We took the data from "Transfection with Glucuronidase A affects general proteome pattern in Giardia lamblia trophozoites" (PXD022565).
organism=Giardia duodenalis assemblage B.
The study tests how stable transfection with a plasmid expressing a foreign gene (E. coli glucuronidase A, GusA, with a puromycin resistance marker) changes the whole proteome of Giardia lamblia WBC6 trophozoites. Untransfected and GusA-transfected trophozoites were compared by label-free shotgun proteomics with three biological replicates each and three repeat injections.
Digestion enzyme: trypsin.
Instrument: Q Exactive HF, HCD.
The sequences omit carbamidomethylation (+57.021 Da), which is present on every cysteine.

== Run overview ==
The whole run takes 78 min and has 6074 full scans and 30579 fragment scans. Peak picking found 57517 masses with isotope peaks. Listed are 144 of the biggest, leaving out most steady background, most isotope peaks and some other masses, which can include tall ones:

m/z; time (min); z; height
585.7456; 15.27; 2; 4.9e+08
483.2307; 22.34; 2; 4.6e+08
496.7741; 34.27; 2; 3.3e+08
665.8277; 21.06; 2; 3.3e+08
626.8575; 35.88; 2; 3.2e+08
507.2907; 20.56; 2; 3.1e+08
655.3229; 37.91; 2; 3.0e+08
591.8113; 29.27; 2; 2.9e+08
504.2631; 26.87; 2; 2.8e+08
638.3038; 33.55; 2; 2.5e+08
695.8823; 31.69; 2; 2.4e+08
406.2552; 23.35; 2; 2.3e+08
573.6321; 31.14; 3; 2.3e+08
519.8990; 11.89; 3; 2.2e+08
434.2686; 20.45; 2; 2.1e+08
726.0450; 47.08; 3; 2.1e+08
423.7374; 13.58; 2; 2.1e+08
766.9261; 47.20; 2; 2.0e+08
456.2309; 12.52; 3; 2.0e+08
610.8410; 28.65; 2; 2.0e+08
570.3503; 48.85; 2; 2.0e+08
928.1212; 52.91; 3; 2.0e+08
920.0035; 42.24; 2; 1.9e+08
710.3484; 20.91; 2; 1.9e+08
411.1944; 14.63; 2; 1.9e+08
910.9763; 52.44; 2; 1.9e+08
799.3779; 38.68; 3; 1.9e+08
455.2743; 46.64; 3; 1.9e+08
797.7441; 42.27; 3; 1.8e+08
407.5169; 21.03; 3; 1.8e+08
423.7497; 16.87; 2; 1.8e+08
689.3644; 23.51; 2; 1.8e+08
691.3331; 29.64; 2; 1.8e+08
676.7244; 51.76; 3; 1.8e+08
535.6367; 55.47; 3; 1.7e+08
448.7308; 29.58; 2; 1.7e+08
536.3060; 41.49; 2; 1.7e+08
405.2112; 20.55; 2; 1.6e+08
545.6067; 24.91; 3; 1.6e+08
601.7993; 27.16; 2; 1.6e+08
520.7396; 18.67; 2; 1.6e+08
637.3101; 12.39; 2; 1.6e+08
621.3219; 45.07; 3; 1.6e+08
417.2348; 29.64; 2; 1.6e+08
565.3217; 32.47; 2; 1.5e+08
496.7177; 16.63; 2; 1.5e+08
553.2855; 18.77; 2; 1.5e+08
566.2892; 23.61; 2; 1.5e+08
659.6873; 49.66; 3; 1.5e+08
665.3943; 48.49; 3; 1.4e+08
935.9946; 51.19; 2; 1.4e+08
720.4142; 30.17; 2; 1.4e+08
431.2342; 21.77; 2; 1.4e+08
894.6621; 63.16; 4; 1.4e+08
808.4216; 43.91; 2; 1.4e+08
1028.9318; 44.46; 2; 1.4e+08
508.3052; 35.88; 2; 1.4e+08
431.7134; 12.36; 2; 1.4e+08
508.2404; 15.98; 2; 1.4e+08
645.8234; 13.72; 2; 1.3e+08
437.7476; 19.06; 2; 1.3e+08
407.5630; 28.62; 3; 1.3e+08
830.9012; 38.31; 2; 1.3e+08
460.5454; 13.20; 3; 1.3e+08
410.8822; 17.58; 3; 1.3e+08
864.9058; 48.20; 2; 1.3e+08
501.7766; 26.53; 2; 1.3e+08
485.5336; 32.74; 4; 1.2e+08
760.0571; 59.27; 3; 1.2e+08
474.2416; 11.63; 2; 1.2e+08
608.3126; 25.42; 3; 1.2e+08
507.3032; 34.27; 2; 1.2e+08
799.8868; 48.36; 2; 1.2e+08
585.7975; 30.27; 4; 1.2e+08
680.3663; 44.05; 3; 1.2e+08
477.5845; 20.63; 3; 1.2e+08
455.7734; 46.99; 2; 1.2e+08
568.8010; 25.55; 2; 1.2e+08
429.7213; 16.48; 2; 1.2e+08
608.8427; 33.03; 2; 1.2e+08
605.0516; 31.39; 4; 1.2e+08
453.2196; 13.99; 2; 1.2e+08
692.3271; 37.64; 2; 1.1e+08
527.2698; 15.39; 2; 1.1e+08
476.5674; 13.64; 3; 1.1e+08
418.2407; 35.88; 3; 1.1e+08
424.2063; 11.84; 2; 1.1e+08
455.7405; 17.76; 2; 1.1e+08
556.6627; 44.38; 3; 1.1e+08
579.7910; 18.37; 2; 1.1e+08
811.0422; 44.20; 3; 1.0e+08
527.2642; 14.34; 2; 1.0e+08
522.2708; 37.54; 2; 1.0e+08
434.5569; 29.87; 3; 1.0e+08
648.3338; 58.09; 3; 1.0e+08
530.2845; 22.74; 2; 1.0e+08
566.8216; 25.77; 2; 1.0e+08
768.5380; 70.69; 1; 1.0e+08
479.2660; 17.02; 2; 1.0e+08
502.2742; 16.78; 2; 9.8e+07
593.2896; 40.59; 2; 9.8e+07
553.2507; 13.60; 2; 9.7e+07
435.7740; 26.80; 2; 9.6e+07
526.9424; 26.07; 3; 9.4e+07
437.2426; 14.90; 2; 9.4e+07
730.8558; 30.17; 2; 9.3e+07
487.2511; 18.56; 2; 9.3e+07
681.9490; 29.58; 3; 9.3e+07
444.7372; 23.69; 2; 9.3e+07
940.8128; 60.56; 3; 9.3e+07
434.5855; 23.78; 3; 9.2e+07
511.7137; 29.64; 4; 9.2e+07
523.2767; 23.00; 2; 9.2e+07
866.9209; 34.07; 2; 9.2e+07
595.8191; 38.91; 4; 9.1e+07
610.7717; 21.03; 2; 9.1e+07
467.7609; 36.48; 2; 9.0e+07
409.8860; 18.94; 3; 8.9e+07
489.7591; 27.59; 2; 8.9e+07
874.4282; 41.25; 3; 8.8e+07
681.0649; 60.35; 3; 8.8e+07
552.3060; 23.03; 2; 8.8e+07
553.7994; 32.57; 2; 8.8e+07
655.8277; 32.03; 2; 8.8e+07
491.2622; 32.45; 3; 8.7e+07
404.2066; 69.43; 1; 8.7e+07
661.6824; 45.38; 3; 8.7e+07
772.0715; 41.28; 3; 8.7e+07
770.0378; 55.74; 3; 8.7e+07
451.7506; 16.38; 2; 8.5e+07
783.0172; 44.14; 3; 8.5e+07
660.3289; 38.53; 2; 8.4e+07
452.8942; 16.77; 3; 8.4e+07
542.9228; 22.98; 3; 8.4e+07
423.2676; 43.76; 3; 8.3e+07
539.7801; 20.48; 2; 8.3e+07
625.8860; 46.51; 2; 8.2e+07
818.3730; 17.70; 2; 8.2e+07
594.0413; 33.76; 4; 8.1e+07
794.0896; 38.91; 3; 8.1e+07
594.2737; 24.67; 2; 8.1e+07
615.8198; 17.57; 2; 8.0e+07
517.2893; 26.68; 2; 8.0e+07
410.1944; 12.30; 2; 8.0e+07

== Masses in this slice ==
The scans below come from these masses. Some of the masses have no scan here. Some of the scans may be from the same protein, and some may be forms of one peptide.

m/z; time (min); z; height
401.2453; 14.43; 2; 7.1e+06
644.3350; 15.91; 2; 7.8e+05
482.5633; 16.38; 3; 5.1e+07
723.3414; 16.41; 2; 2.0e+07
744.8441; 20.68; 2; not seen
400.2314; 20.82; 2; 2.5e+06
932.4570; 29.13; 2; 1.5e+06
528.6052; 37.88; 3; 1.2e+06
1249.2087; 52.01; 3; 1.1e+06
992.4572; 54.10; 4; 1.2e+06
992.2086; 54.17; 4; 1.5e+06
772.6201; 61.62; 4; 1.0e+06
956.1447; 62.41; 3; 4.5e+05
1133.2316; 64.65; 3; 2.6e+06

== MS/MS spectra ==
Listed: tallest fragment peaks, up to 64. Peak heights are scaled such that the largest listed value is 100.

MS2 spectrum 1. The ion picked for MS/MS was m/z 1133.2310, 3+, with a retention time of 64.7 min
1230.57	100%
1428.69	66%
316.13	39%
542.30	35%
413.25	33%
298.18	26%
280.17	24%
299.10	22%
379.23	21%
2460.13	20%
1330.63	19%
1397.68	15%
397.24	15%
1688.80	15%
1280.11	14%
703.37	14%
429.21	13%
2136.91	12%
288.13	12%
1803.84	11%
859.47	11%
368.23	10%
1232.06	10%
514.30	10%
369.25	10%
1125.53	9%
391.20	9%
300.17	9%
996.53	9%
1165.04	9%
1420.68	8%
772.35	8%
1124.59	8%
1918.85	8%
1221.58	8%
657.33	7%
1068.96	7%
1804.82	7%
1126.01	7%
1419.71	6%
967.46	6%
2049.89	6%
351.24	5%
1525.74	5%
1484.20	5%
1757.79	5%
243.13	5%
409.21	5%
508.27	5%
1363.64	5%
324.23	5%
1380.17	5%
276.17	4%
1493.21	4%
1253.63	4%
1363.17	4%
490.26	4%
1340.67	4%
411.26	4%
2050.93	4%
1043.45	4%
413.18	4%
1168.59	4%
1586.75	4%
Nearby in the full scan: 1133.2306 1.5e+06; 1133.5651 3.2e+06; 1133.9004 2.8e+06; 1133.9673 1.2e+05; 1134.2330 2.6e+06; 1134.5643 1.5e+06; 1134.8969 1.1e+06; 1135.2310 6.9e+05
Ions assigned: y6 = 703.37; y7 = 859.47; y8 = 996.53; y9 = 1124.59; y10 = 1253.63; y11 = 1340.67; y12 = 1397.68; y13 = 1525.74; y14 = 1688.80; y15 = 1803.84; y16 = 1918.85; y17 = 2049.89; y18 = 2136.91; y18++ = 1068.96; y21 = 2460.13; y21++ = 1230.57; y22++ = 1280.11; y23++ = 1330.63; y24++ = 1380.17; y25++ = 1428.69; y26++ = 1493.21; b3 = 413.25; b4 = 542.30; y2-H2O = 243.13; y8-NH3++ = 490.26; y21-H2O++ = 1221.58; y25-H2O++ = 1419.71; y26-H2O++ = 1484.20; a4 = 514.30; internal PVT-H2O = 280.17; internal WE-CO = 288.13; internal PVT = 298.18; internal LW = 300.17; internal WE = 316.13; internal PLL = 324.23; internal PVTV = 397.24; internal TVPL = 411.26; internal WEP = 413.18; internal LWE = 429.21; internal PLLSMD = 657.33
ID: LLWEPVTVPLLSMDDYQGSEQHRPMTLEL - 99%

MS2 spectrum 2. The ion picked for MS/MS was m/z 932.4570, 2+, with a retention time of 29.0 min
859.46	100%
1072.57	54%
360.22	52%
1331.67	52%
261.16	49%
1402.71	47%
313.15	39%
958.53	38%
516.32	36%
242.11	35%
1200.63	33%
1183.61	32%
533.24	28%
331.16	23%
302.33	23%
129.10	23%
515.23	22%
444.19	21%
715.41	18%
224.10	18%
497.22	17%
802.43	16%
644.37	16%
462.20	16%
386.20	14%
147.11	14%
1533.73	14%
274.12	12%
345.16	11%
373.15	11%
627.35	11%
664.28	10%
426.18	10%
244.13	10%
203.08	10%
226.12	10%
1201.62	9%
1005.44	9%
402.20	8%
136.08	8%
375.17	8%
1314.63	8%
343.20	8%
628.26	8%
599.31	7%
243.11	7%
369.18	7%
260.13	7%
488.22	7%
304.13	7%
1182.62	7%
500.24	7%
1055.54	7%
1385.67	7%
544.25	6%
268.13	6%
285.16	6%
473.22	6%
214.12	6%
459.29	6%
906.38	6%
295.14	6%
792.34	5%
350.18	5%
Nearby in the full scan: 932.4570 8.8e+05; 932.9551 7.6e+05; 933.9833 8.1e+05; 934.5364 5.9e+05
Ions assigned: y1 = 147.11; y2 = 261.16; y3 = 360.22; y4 = 459.29; y5 = 516.32; y6 = 644.37; y7 = 715.41; y8 = 802.43; y9 = 859.46; y10 = 958.53; y11 = 1072.57; y12 = 1200.63; y13 = 1331.67; y14 = 1402.71; b4 = 331.16; b5 = 462.20; b6 = 533.24; b7 = 664.28; b8 = 792.34; b9 = 906.38; b10 = 1005.44; y1-H2O = 129.10; y2-NH3 = 244.13; y3-NH3 = 343.20; y6-NH3 = 627.35; y11-NH3 = 1055.54; y12-H2O = 1182.62; y12-NH3 = 1183.61; y13-NH3 = 1314.63; y14-NH3 = 1385.67; b3-H2O = 242.11; b4-H2O = 313.15; b5-H2O = 444.19; b6-H2O = 515.23; internal AM = 203.08; internal NV = 214.12; internal QN = 243.11; internal AMA = 274.12; internal QGV = 285.16; internal TAM = 304.13; internal TAMA = 375.17; internal MQNV = 473.22
ID: ASTAMAMQNVGSAQGVVNK - 99%

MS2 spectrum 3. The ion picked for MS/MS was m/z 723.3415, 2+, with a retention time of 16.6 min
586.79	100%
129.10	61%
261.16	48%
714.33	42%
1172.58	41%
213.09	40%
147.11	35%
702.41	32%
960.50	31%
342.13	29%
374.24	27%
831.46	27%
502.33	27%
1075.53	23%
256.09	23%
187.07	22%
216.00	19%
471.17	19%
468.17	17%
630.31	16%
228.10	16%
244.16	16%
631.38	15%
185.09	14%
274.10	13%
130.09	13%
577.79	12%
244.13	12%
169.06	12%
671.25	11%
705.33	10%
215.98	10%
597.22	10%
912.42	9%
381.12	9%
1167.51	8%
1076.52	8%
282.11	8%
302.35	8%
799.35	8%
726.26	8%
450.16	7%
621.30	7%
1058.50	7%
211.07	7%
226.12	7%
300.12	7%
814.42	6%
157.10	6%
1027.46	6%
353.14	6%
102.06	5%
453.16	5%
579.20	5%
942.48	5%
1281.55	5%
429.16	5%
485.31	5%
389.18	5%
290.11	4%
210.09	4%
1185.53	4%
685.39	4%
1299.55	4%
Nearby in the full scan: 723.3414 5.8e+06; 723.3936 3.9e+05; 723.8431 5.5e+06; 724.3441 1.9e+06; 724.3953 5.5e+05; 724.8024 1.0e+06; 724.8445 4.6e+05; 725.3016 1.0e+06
Ions assigned: y1 = 147.11; y2 = 261.16; y3 = 374.24; y4 = 502.33; y5 = 631.38; y6 = 702.41; y7 = 831.46; y8 = 960.50; y9 = 1075.53; y10 = 1172.58; y10++ = 586.79; y11++ = 630.31; b2 = 187.07; b3 = 274.10; b11 = 1185.53; y1-H2O = 129.10; y1-NH3 = 130.09; y2-NH3 = 244.13; y4-NH3 = 485.31; y6-NH3 = 685.39; y8-H2O = 942.48; y9-NH3 = 1058.50; y10-H2O++ = 577.79; y11-H2O++ = 621.30; b2-H2O = 169.06; b3-H2O = 256.09; b4-H2O = 353.14; b5-H2O = 468.17; b6-H2O = 597.22; b7-H2O = 726.26; b11-H2O = 1167.51; a1 = 102.06; parent-H2O++ = 714.33; internal SP-CO = 157.10; internal SP = 185.09; internal PD = 213.09; internal SPD-H2O = 282.11; internal SPD = 300.12; internal PDE = 342.13; internal SPDE = 429.16; internal PDEE = 471.17; internal PDEEAE = 671.25
ID: EGSPDEEAEKLNK - 99%

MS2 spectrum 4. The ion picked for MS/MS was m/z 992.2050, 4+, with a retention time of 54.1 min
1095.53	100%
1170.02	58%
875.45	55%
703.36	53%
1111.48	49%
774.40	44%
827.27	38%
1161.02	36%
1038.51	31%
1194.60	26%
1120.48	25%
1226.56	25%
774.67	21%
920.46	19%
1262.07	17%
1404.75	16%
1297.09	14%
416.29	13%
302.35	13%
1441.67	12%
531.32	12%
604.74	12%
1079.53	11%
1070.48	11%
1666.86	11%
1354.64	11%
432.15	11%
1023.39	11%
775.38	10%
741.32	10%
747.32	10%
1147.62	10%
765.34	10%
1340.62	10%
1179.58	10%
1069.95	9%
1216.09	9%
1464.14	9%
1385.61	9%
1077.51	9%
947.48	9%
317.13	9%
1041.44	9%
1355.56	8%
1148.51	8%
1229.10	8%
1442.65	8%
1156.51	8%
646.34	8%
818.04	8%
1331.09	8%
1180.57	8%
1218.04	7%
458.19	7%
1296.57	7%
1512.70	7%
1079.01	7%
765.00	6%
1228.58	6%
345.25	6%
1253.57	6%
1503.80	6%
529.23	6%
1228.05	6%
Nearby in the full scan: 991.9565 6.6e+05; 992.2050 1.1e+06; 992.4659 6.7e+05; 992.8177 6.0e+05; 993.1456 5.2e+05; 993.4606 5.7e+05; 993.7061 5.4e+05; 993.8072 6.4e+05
Ions assigned: y3 = 345.25; y4 = 416.29; y5 = 531.32; y6 = 646.34; y7 = 703.36; y8 = 774.40; y9 = 875.45; y10 = 1038.51; y11 = 1095.53; y12 = 1194.60; y13 = 1354.64; y14 = 1441.67; y15 = 1512.70; b8 = 827.27; b10 = 1023.39; b12++ = 604.74; b13 = 1355.56; b19++ = 1041.44; b20++ = 1069.95; b21++ = 1120.48; b21+++ = 747.32; b22++ = 1170.02; b23++ = 1226.56; b23+++ = 818.04; b24++ = 1262.07; b26++ = 1385.61; y11-H2O = 1077.51; b21-H2O++ = 1111.48; b22-H2O++ = 1161.02; b23-NH3++ = 1218.04; b24-NH3++ = 1253.57; b25-H2O++ = 1296.57; b25-NH3++ = 1297.09; internal CVG = 317.13
ID: DHGCNGGEPVNAFNFLHNTGTVLASCVGYTAGDDAVVK at M+2 - 99%

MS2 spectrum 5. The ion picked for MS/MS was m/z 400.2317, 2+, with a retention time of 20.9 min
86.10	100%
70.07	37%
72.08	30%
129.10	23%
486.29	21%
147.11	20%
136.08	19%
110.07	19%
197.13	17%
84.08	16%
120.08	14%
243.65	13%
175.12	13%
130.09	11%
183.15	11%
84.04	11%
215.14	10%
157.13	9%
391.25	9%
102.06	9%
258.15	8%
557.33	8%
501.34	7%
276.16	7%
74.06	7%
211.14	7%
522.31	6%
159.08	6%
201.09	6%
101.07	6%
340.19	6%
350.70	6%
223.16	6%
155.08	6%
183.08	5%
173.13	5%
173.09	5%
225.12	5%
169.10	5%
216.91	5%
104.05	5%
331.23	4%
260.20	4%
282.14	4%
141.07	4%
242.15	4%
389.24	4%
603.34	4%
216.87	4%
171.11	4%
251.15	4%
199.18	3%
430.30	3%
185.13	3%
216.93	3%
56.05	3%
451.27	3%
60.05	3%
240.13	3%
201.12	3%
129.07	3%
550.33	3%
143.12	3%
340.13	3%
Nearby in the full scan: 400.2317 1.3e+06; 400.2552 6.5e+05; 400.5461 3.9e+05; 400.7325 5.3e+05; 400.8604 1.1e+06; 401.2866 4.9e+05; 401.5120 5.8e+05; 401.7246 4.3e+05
Ions assigned: y1 = 147.11; y2 = 276.16; y3 = 389.24; y4 = 486.29; y4++ = 243.65; y5 = 557.33; y1-H2O = 129.10; y1-NH3 = 130.09; y2-H2O = 258.15; b2-H2O = 225.12; a1 = 102.06; a2 = 215.14; internal LA-CO = 157.13; internal AP = 169.10; internal PL-CO = 183.15; internal LA = 185.13; internal PL = 211.14; internal PLE = 340.19; Imm-P = 70.07; Imm-E-H2O = 84.04; Imm-K-NH3 = 84.08; Imm-L/I = 86.10
ID: ELAPLEK - 99%

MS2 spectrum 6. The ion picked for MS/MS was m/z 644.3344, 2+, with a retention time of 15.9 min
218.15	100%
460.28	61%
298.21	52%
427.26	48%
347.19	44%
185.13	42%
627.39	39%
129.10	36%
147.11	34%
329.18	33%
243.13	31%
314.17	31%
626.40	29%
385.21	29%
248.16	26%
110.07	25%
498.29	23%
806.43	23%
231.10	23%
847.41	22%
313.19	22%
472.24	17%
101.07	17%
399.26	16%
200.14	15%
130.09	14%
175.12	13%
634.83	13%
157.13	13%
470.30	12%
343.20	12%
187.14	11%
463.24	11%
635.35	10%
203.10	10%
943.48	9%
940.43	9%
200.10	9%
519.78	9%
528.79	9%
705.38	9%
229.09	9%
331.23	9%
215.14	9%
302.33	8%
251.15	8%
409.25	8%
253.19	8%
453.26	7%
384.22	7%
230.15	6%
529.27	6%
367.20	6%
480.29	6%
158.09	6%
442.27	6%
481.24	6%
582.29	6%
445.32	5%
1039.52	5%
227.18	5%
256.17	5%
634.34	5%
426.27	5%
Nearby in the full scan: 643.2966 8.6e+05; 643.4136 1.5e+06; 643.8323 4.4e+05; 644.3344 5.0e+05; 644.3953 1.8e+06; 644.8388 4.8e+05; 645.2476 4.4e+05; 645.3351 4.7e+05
Ions assigned: y1 = 147.11; y2 = 248.16; y6 = 634.34; y7 = 705.38; y8 = 806.43; y9 = 943.48; y9++ = 472.24; y10++ = 528.79; b2 = 231.10; b4 = 481.24; b5 = 582.29; b9 = 940.43; b10 = 1039.52; y1-H2O = 129.10; y1-NH3 = 130.09; y2-H2O = 230.15; y10-H2O++ = 519.78; b4-H2O = 463.24; a2 = 203.10; parent-H2O++ = 634.83; Imm-H = 110.07; y6 13C = 635.35
ID: TELHTASEAVTK at M+1 - 99%

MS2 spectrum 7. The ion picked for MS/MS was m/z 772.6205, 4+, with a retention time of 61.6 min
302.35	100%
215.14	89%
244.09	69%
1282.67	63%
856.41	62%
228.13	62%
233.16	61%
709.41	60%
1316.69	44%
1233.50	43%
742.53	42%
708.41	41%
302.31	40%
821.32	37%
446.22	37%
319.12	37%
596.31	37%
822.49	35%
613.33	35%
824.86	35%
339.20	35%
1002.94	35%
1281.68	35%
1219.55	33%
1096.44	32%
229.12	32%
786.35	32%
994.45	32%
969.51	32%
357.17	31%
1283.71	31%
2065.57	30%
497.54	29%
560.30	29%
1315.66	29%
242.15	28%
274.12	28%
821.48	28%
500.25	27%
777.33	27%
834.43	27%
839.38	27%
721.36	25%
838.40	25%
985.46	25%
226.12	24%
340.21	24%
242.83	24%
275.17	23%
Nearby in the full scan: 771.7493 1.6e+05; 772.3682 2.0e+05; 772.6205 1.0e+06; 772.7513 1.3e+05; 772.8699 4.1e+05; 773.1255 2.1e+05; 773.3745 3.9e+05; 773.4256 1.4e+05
Ions assigned: y7 = 821.32; y9 = 1096.44; y10 = 1233.50; y14++ = 824.86; y17++ = 1002.94; b5 = 500.25; b6 = 613.33; b8 = 856.41; b9 = 969.51; y17-NH3++ = 994.45; b6-NH3 = 596.31; b8-H2O = 838.40; b8-NH3 = 839.38; internal INE = 357.17
ID: QAVSNINELLDQLSTQVHQFCEGENGR at M+1 - 90%

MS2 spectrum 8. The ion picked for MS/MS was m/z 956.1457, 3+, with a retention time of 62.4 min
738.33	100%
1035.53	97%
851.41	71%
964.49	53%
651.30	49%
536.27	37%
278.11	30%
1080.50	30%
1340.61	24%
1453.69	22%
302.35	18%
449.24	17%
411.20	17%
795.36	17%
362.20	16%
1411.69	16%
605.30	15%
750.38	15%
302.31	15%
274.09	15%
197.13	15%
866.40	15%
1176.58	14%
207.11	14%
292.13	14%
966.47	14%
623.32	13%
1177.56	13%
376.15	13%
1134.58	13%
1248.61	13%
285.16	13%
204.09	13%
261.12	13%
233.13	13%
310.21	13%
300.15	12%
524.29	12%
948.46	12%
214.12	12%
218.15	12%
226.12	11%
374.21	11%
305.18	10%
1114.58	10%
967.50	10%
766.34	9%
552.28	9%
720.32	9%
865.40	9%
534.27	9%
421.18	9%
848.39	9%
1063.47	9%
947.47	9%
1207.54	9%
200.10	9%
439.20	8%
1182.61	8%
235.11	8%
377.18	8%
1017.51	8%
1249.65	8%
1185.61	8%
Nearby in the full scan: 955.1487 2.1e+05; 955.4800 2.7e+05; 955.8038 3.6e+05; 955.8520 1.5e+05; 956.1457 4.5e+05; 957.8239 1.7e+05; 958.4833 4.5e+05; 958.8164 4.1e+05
Ions assigned: y2 = 218.15; y3 = 305.18; y4 = 362.20; y5 = 449.24; y6 = 536.27; y7 = 651.30; y8 = 738.33; y9 = 851.41; y10 = 964.49; y11 = 1035.53; y12 = 1134.58; y14 = 1411.69; b2 = 235.11; b3 = 292.13; b4 = 439.20; b5 = 552.28; b6 = 623.32; b8 = 795.36; b9 = 866.40; b11 = 1080.50; b12 = 1177.56; b13 = 1340.61; b14 = 1453.69; y8-H2O = 720.32; y11-H2O = 1017.51; b4-H2O = 421.18; b5-H2O = 534.27; b6-H2O = 605.30; b9-H2O = 848.39; b10-H2O = 947.47; a2 = 207.11; a4 = 411.20; a5 = 524.29; internal NV = 214.12; internal PY-CO = 233.13; internal PY = 261.12; internal YN = 278.11; internal NVA = 285.16; internal PYL = 374.21; internal DPY = 376.15; internal YNV = 377.18; internal PYLYNV = 750.38; b10-H2O 13C = 948.46
ID: SFGFLAGDAVDPYLYNVALLSDSSGSAK at M+2 - 99%

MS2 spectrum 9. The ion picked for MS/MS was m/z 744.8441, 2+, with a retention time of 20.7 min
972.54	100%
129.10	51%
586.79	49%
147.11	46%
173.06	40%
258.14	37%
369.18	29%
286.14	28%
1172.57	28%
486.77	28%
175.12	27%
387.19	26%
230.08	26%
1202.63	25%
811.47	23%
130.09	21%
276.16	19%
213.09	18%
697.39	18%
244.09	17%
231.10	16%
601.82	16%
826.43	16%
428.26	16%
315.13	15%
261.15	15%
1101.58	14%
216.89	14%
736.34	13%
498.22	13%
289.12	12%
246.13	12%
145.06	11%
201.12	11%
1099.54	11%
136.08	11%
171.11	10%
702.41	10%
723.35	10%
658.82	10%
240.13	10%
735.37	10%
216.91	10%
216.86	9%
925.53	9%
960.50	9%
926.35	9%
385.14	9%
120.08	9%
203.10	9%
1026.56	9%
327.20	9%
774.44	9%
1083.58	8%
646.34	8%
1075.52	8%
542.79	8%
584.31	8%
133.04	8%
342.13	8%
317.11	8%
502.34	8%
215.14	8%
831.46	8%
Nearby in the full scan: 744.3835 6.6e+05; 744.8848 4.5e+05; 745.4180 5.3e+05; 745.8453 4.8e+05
Against scan 3, the neutral mass is about 43.01 Da heavier. Shared peaks include that scan's y2, y4, y6, y7, y8, y9, y10 and y10++. Moved by the same mass: scan 3's b2 to 230.08, b3 to 317.11.
Ions assigned: y1 = 147.11; y2 = 261.15; y4 = 502.34; y6 = 702.41; y7 = 831.46; y8 = 960.50; y9 = 1075.52; y10 = 1172.57; y10++ = 586.79; y12++ = 658.82; b1 = 173.06; b2 = 230.08; b3 = 317.11; y1-H2O = 129.10; y1-NH3 = 130.09; a1 = 145.06; a3 = 289.12; internal PDE = 342.13
ID: [Carbamyl]-EGSPDEEAEKLNK - 85%

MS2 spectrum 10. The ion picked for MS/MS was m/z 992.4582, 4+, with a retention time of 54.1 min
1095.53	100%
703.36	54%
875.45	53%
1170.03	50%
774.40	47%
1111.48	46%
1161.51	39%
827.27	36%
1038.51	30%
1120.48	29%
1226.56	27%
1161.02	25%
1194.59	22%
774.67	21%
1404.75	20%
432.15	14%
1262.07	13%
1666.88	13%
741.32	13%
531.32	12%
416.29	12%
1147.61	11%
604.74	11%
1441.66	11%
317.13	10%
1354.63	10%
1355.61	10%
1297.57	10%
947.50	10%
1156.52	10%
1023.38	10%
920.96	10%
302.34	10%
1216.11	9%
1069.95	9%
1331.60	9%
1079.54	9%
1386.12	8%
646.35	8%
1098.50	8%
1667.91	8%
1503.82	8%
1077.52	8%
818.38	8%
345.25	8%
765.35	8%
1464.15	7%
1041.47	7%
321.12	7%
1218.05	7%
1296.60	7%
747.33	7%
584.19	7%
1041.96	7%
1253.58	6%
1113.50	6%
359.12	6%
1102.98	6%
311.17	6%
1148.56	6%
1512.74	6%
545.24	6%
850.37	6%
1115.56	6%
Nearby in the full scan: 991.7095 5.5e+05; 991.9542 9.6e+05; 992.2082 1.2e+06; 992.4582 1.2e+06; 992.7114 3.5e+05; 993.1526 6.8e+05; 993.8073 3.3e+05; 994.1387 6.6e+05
Ions assigned: y3 = 345.25; y4 = 416.29; y5 = 531.32; y6 = 646.35; y7 = 703.36; y8 = 774.40; y9 = 875.45; y10 = 1038.51; y11 = 1095.53; y12 = 1194.59; y13 = 1354.63; y14 = 1441.66; b5 = 584.19; b8 = 827.27; b10 = 1023.38; b12++ = 604.74; b20++ = 1069.95; b21++ = 1120.48; b21+++ = 747.33; b22++ = 1170.03; b23++ = 1226.56; b24++ = 1262.07; y11-H2O = 1077.52; b21-H2O++ = 1111.48; b22-H2O++ = 1161.02; b22-NH3++ = 1161.51; b23-NH3++ = 1218.05; b24-NH3++ = 1253.58; b25-H2O++ = 1296.60; internal PVN = 311.17; internal CVG = 317.13; internal AGDD = 359.12
ID: DHGCNGGEPVNAFNFLHNTGTVLASCVGYTAGDDAVVK at M+3 - 99%

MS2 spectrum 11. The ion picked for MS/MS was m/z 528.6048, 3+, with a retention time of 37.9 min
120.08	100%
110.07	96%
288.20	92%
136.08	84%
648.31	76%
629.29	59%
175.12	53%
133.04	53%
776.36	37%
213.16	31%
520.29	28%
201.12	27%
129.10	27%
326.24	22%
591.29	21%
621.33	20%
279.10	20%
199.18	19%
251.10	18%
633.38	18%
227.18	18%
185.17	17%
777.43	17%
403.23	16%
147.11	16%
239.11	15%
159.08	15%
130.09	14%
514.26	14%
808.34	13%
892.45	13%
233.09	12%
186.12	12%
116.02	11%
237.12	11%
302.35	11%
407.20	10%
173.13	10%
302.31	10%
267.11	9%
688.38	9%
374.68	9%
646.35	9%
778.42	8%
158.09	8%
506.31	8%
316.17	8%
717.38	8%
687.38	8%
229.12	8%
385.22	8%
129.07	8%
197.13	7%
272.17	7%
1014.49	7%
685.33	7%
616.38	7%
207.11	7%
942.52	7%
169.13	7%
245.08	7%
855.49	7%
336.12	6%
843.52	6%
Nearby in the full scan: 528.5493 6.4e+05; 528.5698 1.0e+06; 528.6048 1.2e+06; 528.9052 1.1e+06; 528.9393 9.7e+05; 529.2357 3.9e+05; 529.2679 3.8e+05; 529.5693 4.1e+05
Ions assigned: y1 = 175.12; y3 = 407.20; y4 = 520.29; y5 = 633.38; y8 = 1014.49; b2 = 239.11; b6 = 685.33; y1-NH3 = 158.09; Imm-H = 110.07; Imm-F = 120.08
ID: HTAFLDEHILTMR - 99%

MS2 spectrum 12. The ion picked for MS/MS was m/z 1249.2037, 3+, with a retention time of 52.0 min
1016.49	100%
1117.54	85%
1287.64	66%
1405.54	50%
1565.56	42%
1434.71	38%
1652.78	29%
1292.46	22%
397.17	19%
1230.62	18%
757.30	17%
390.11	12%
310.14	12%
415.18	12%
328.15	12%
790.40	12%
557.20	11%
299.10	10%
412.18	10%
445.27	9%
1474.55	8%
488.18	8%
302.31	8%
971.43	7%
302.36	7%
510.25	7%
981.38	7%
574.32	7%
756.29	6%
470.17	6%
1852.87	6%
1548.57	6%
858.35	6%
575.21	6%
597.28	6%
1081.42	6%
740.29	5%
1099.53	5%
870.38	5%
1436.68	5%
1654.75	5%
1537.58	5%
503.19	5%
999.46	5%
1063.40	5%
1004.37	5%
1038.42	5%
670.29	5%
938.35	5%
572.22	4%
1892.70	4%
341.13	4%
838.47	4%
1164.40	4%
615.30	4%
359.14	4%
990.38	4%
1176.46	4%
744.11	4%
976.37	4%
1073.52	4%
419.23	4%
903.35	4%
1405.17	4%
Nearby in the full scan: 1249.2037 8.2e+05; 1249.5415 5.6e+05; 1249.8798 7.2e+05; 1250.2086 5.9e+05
Ions assigned: y4 = 445.27; y5 = 574.32; y7 = 790.40; y9 = 1016.49; y10 = 1117.54; y11 = 1230.62; y12 = 1287.64; y13 = 1434.71; y15 = 1652.78; b3 = 390.11; b4 = 503.19; b8 = 1004.37; b9 = 1164.40; b11 = 1292.46; b12 = 1405.54; b13 = 1565.56; b16 = 1892.70; b17++ = 990.38; y9-NH3 = 999.46; y10-H2O = 1099.53; b16-NH3++ = 938.35; b17-H2O++ = 981.38; b19-H2O++ = 1081.42; a8 = 976.37; a13 = 1537.58; internal PTE-H2O = 310.14; internal PTE = 328.15; internal CPT-H2O = 341.13; internal CPT = 359.14; internal PTES = 415.18; internal FGIT = 419.23; internal CPTE = 488.18; internal PESEE = 572.22; internal PTESIS = 615.30
ID: DNCIFCGHCGAICPTESISMFGITPESEENAIK at M+1 - 99%

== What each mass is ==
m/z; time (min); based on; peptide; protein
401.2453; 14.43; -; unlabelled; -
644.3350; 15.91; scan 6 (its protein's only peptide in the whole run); TELHTASEAVTK at M+1; TRAF3-interacting protein 1 N-terminal domain-containing protein (A0A132NUR4) (rests on one peptide)
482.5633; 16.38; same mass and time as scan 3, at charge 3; EGSPDEEAEKLNK; -
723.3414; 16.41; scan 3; EGSPDEEAEKLNK; -
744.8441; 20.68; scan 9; [Carbamyl]-EGSPDEEAEKLNK; -
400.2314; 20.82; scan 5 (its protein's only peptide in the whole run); ELAPLEK; Uncharacterized protein (A0A132P0F3) (rests on one peptide)
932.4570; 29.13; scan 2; ASTAMAMQNVGSAQGVVNK; -
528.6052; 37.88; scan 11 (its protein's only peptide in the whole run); HTAFLDEHILTMR; TRAF3-interacting protein 1 N-terminal domain-containing protein (A0A132NUR4) (rests on one peptide)
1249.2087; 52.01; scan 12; DNCIFCGHCGAICPTESISMFGITPESEENAIK at M+1; -
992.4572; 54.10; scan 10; DHGCNGGEPVNAFNFLHNTGTVLASCVGYTAGDDAVVK at M+3; -
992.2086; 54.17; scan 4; DHGCNGGEPVNAFNFLHNTGTVLASCVGYTAGDDAVVK at M+2; -
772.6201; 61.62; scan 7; QAVSNINELLDQLSTQVHQFCEGENGR at M+1; -
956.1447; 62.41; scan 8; SFGFLAGDAVDPYLYNVALLSDSSGSAK at M+2; -
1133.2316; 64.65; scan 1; LLWEPVTVPLLSMDDYQGSEQHRPMTLEL; -

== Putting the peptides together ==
- Scans 6 and 11: 2 peptides of TRAF3-interacting protein 1 N-terminal domain-containing protein (QR46_2198, A0A132NUR4). These scans cover residues 406-430 of its 477 residues.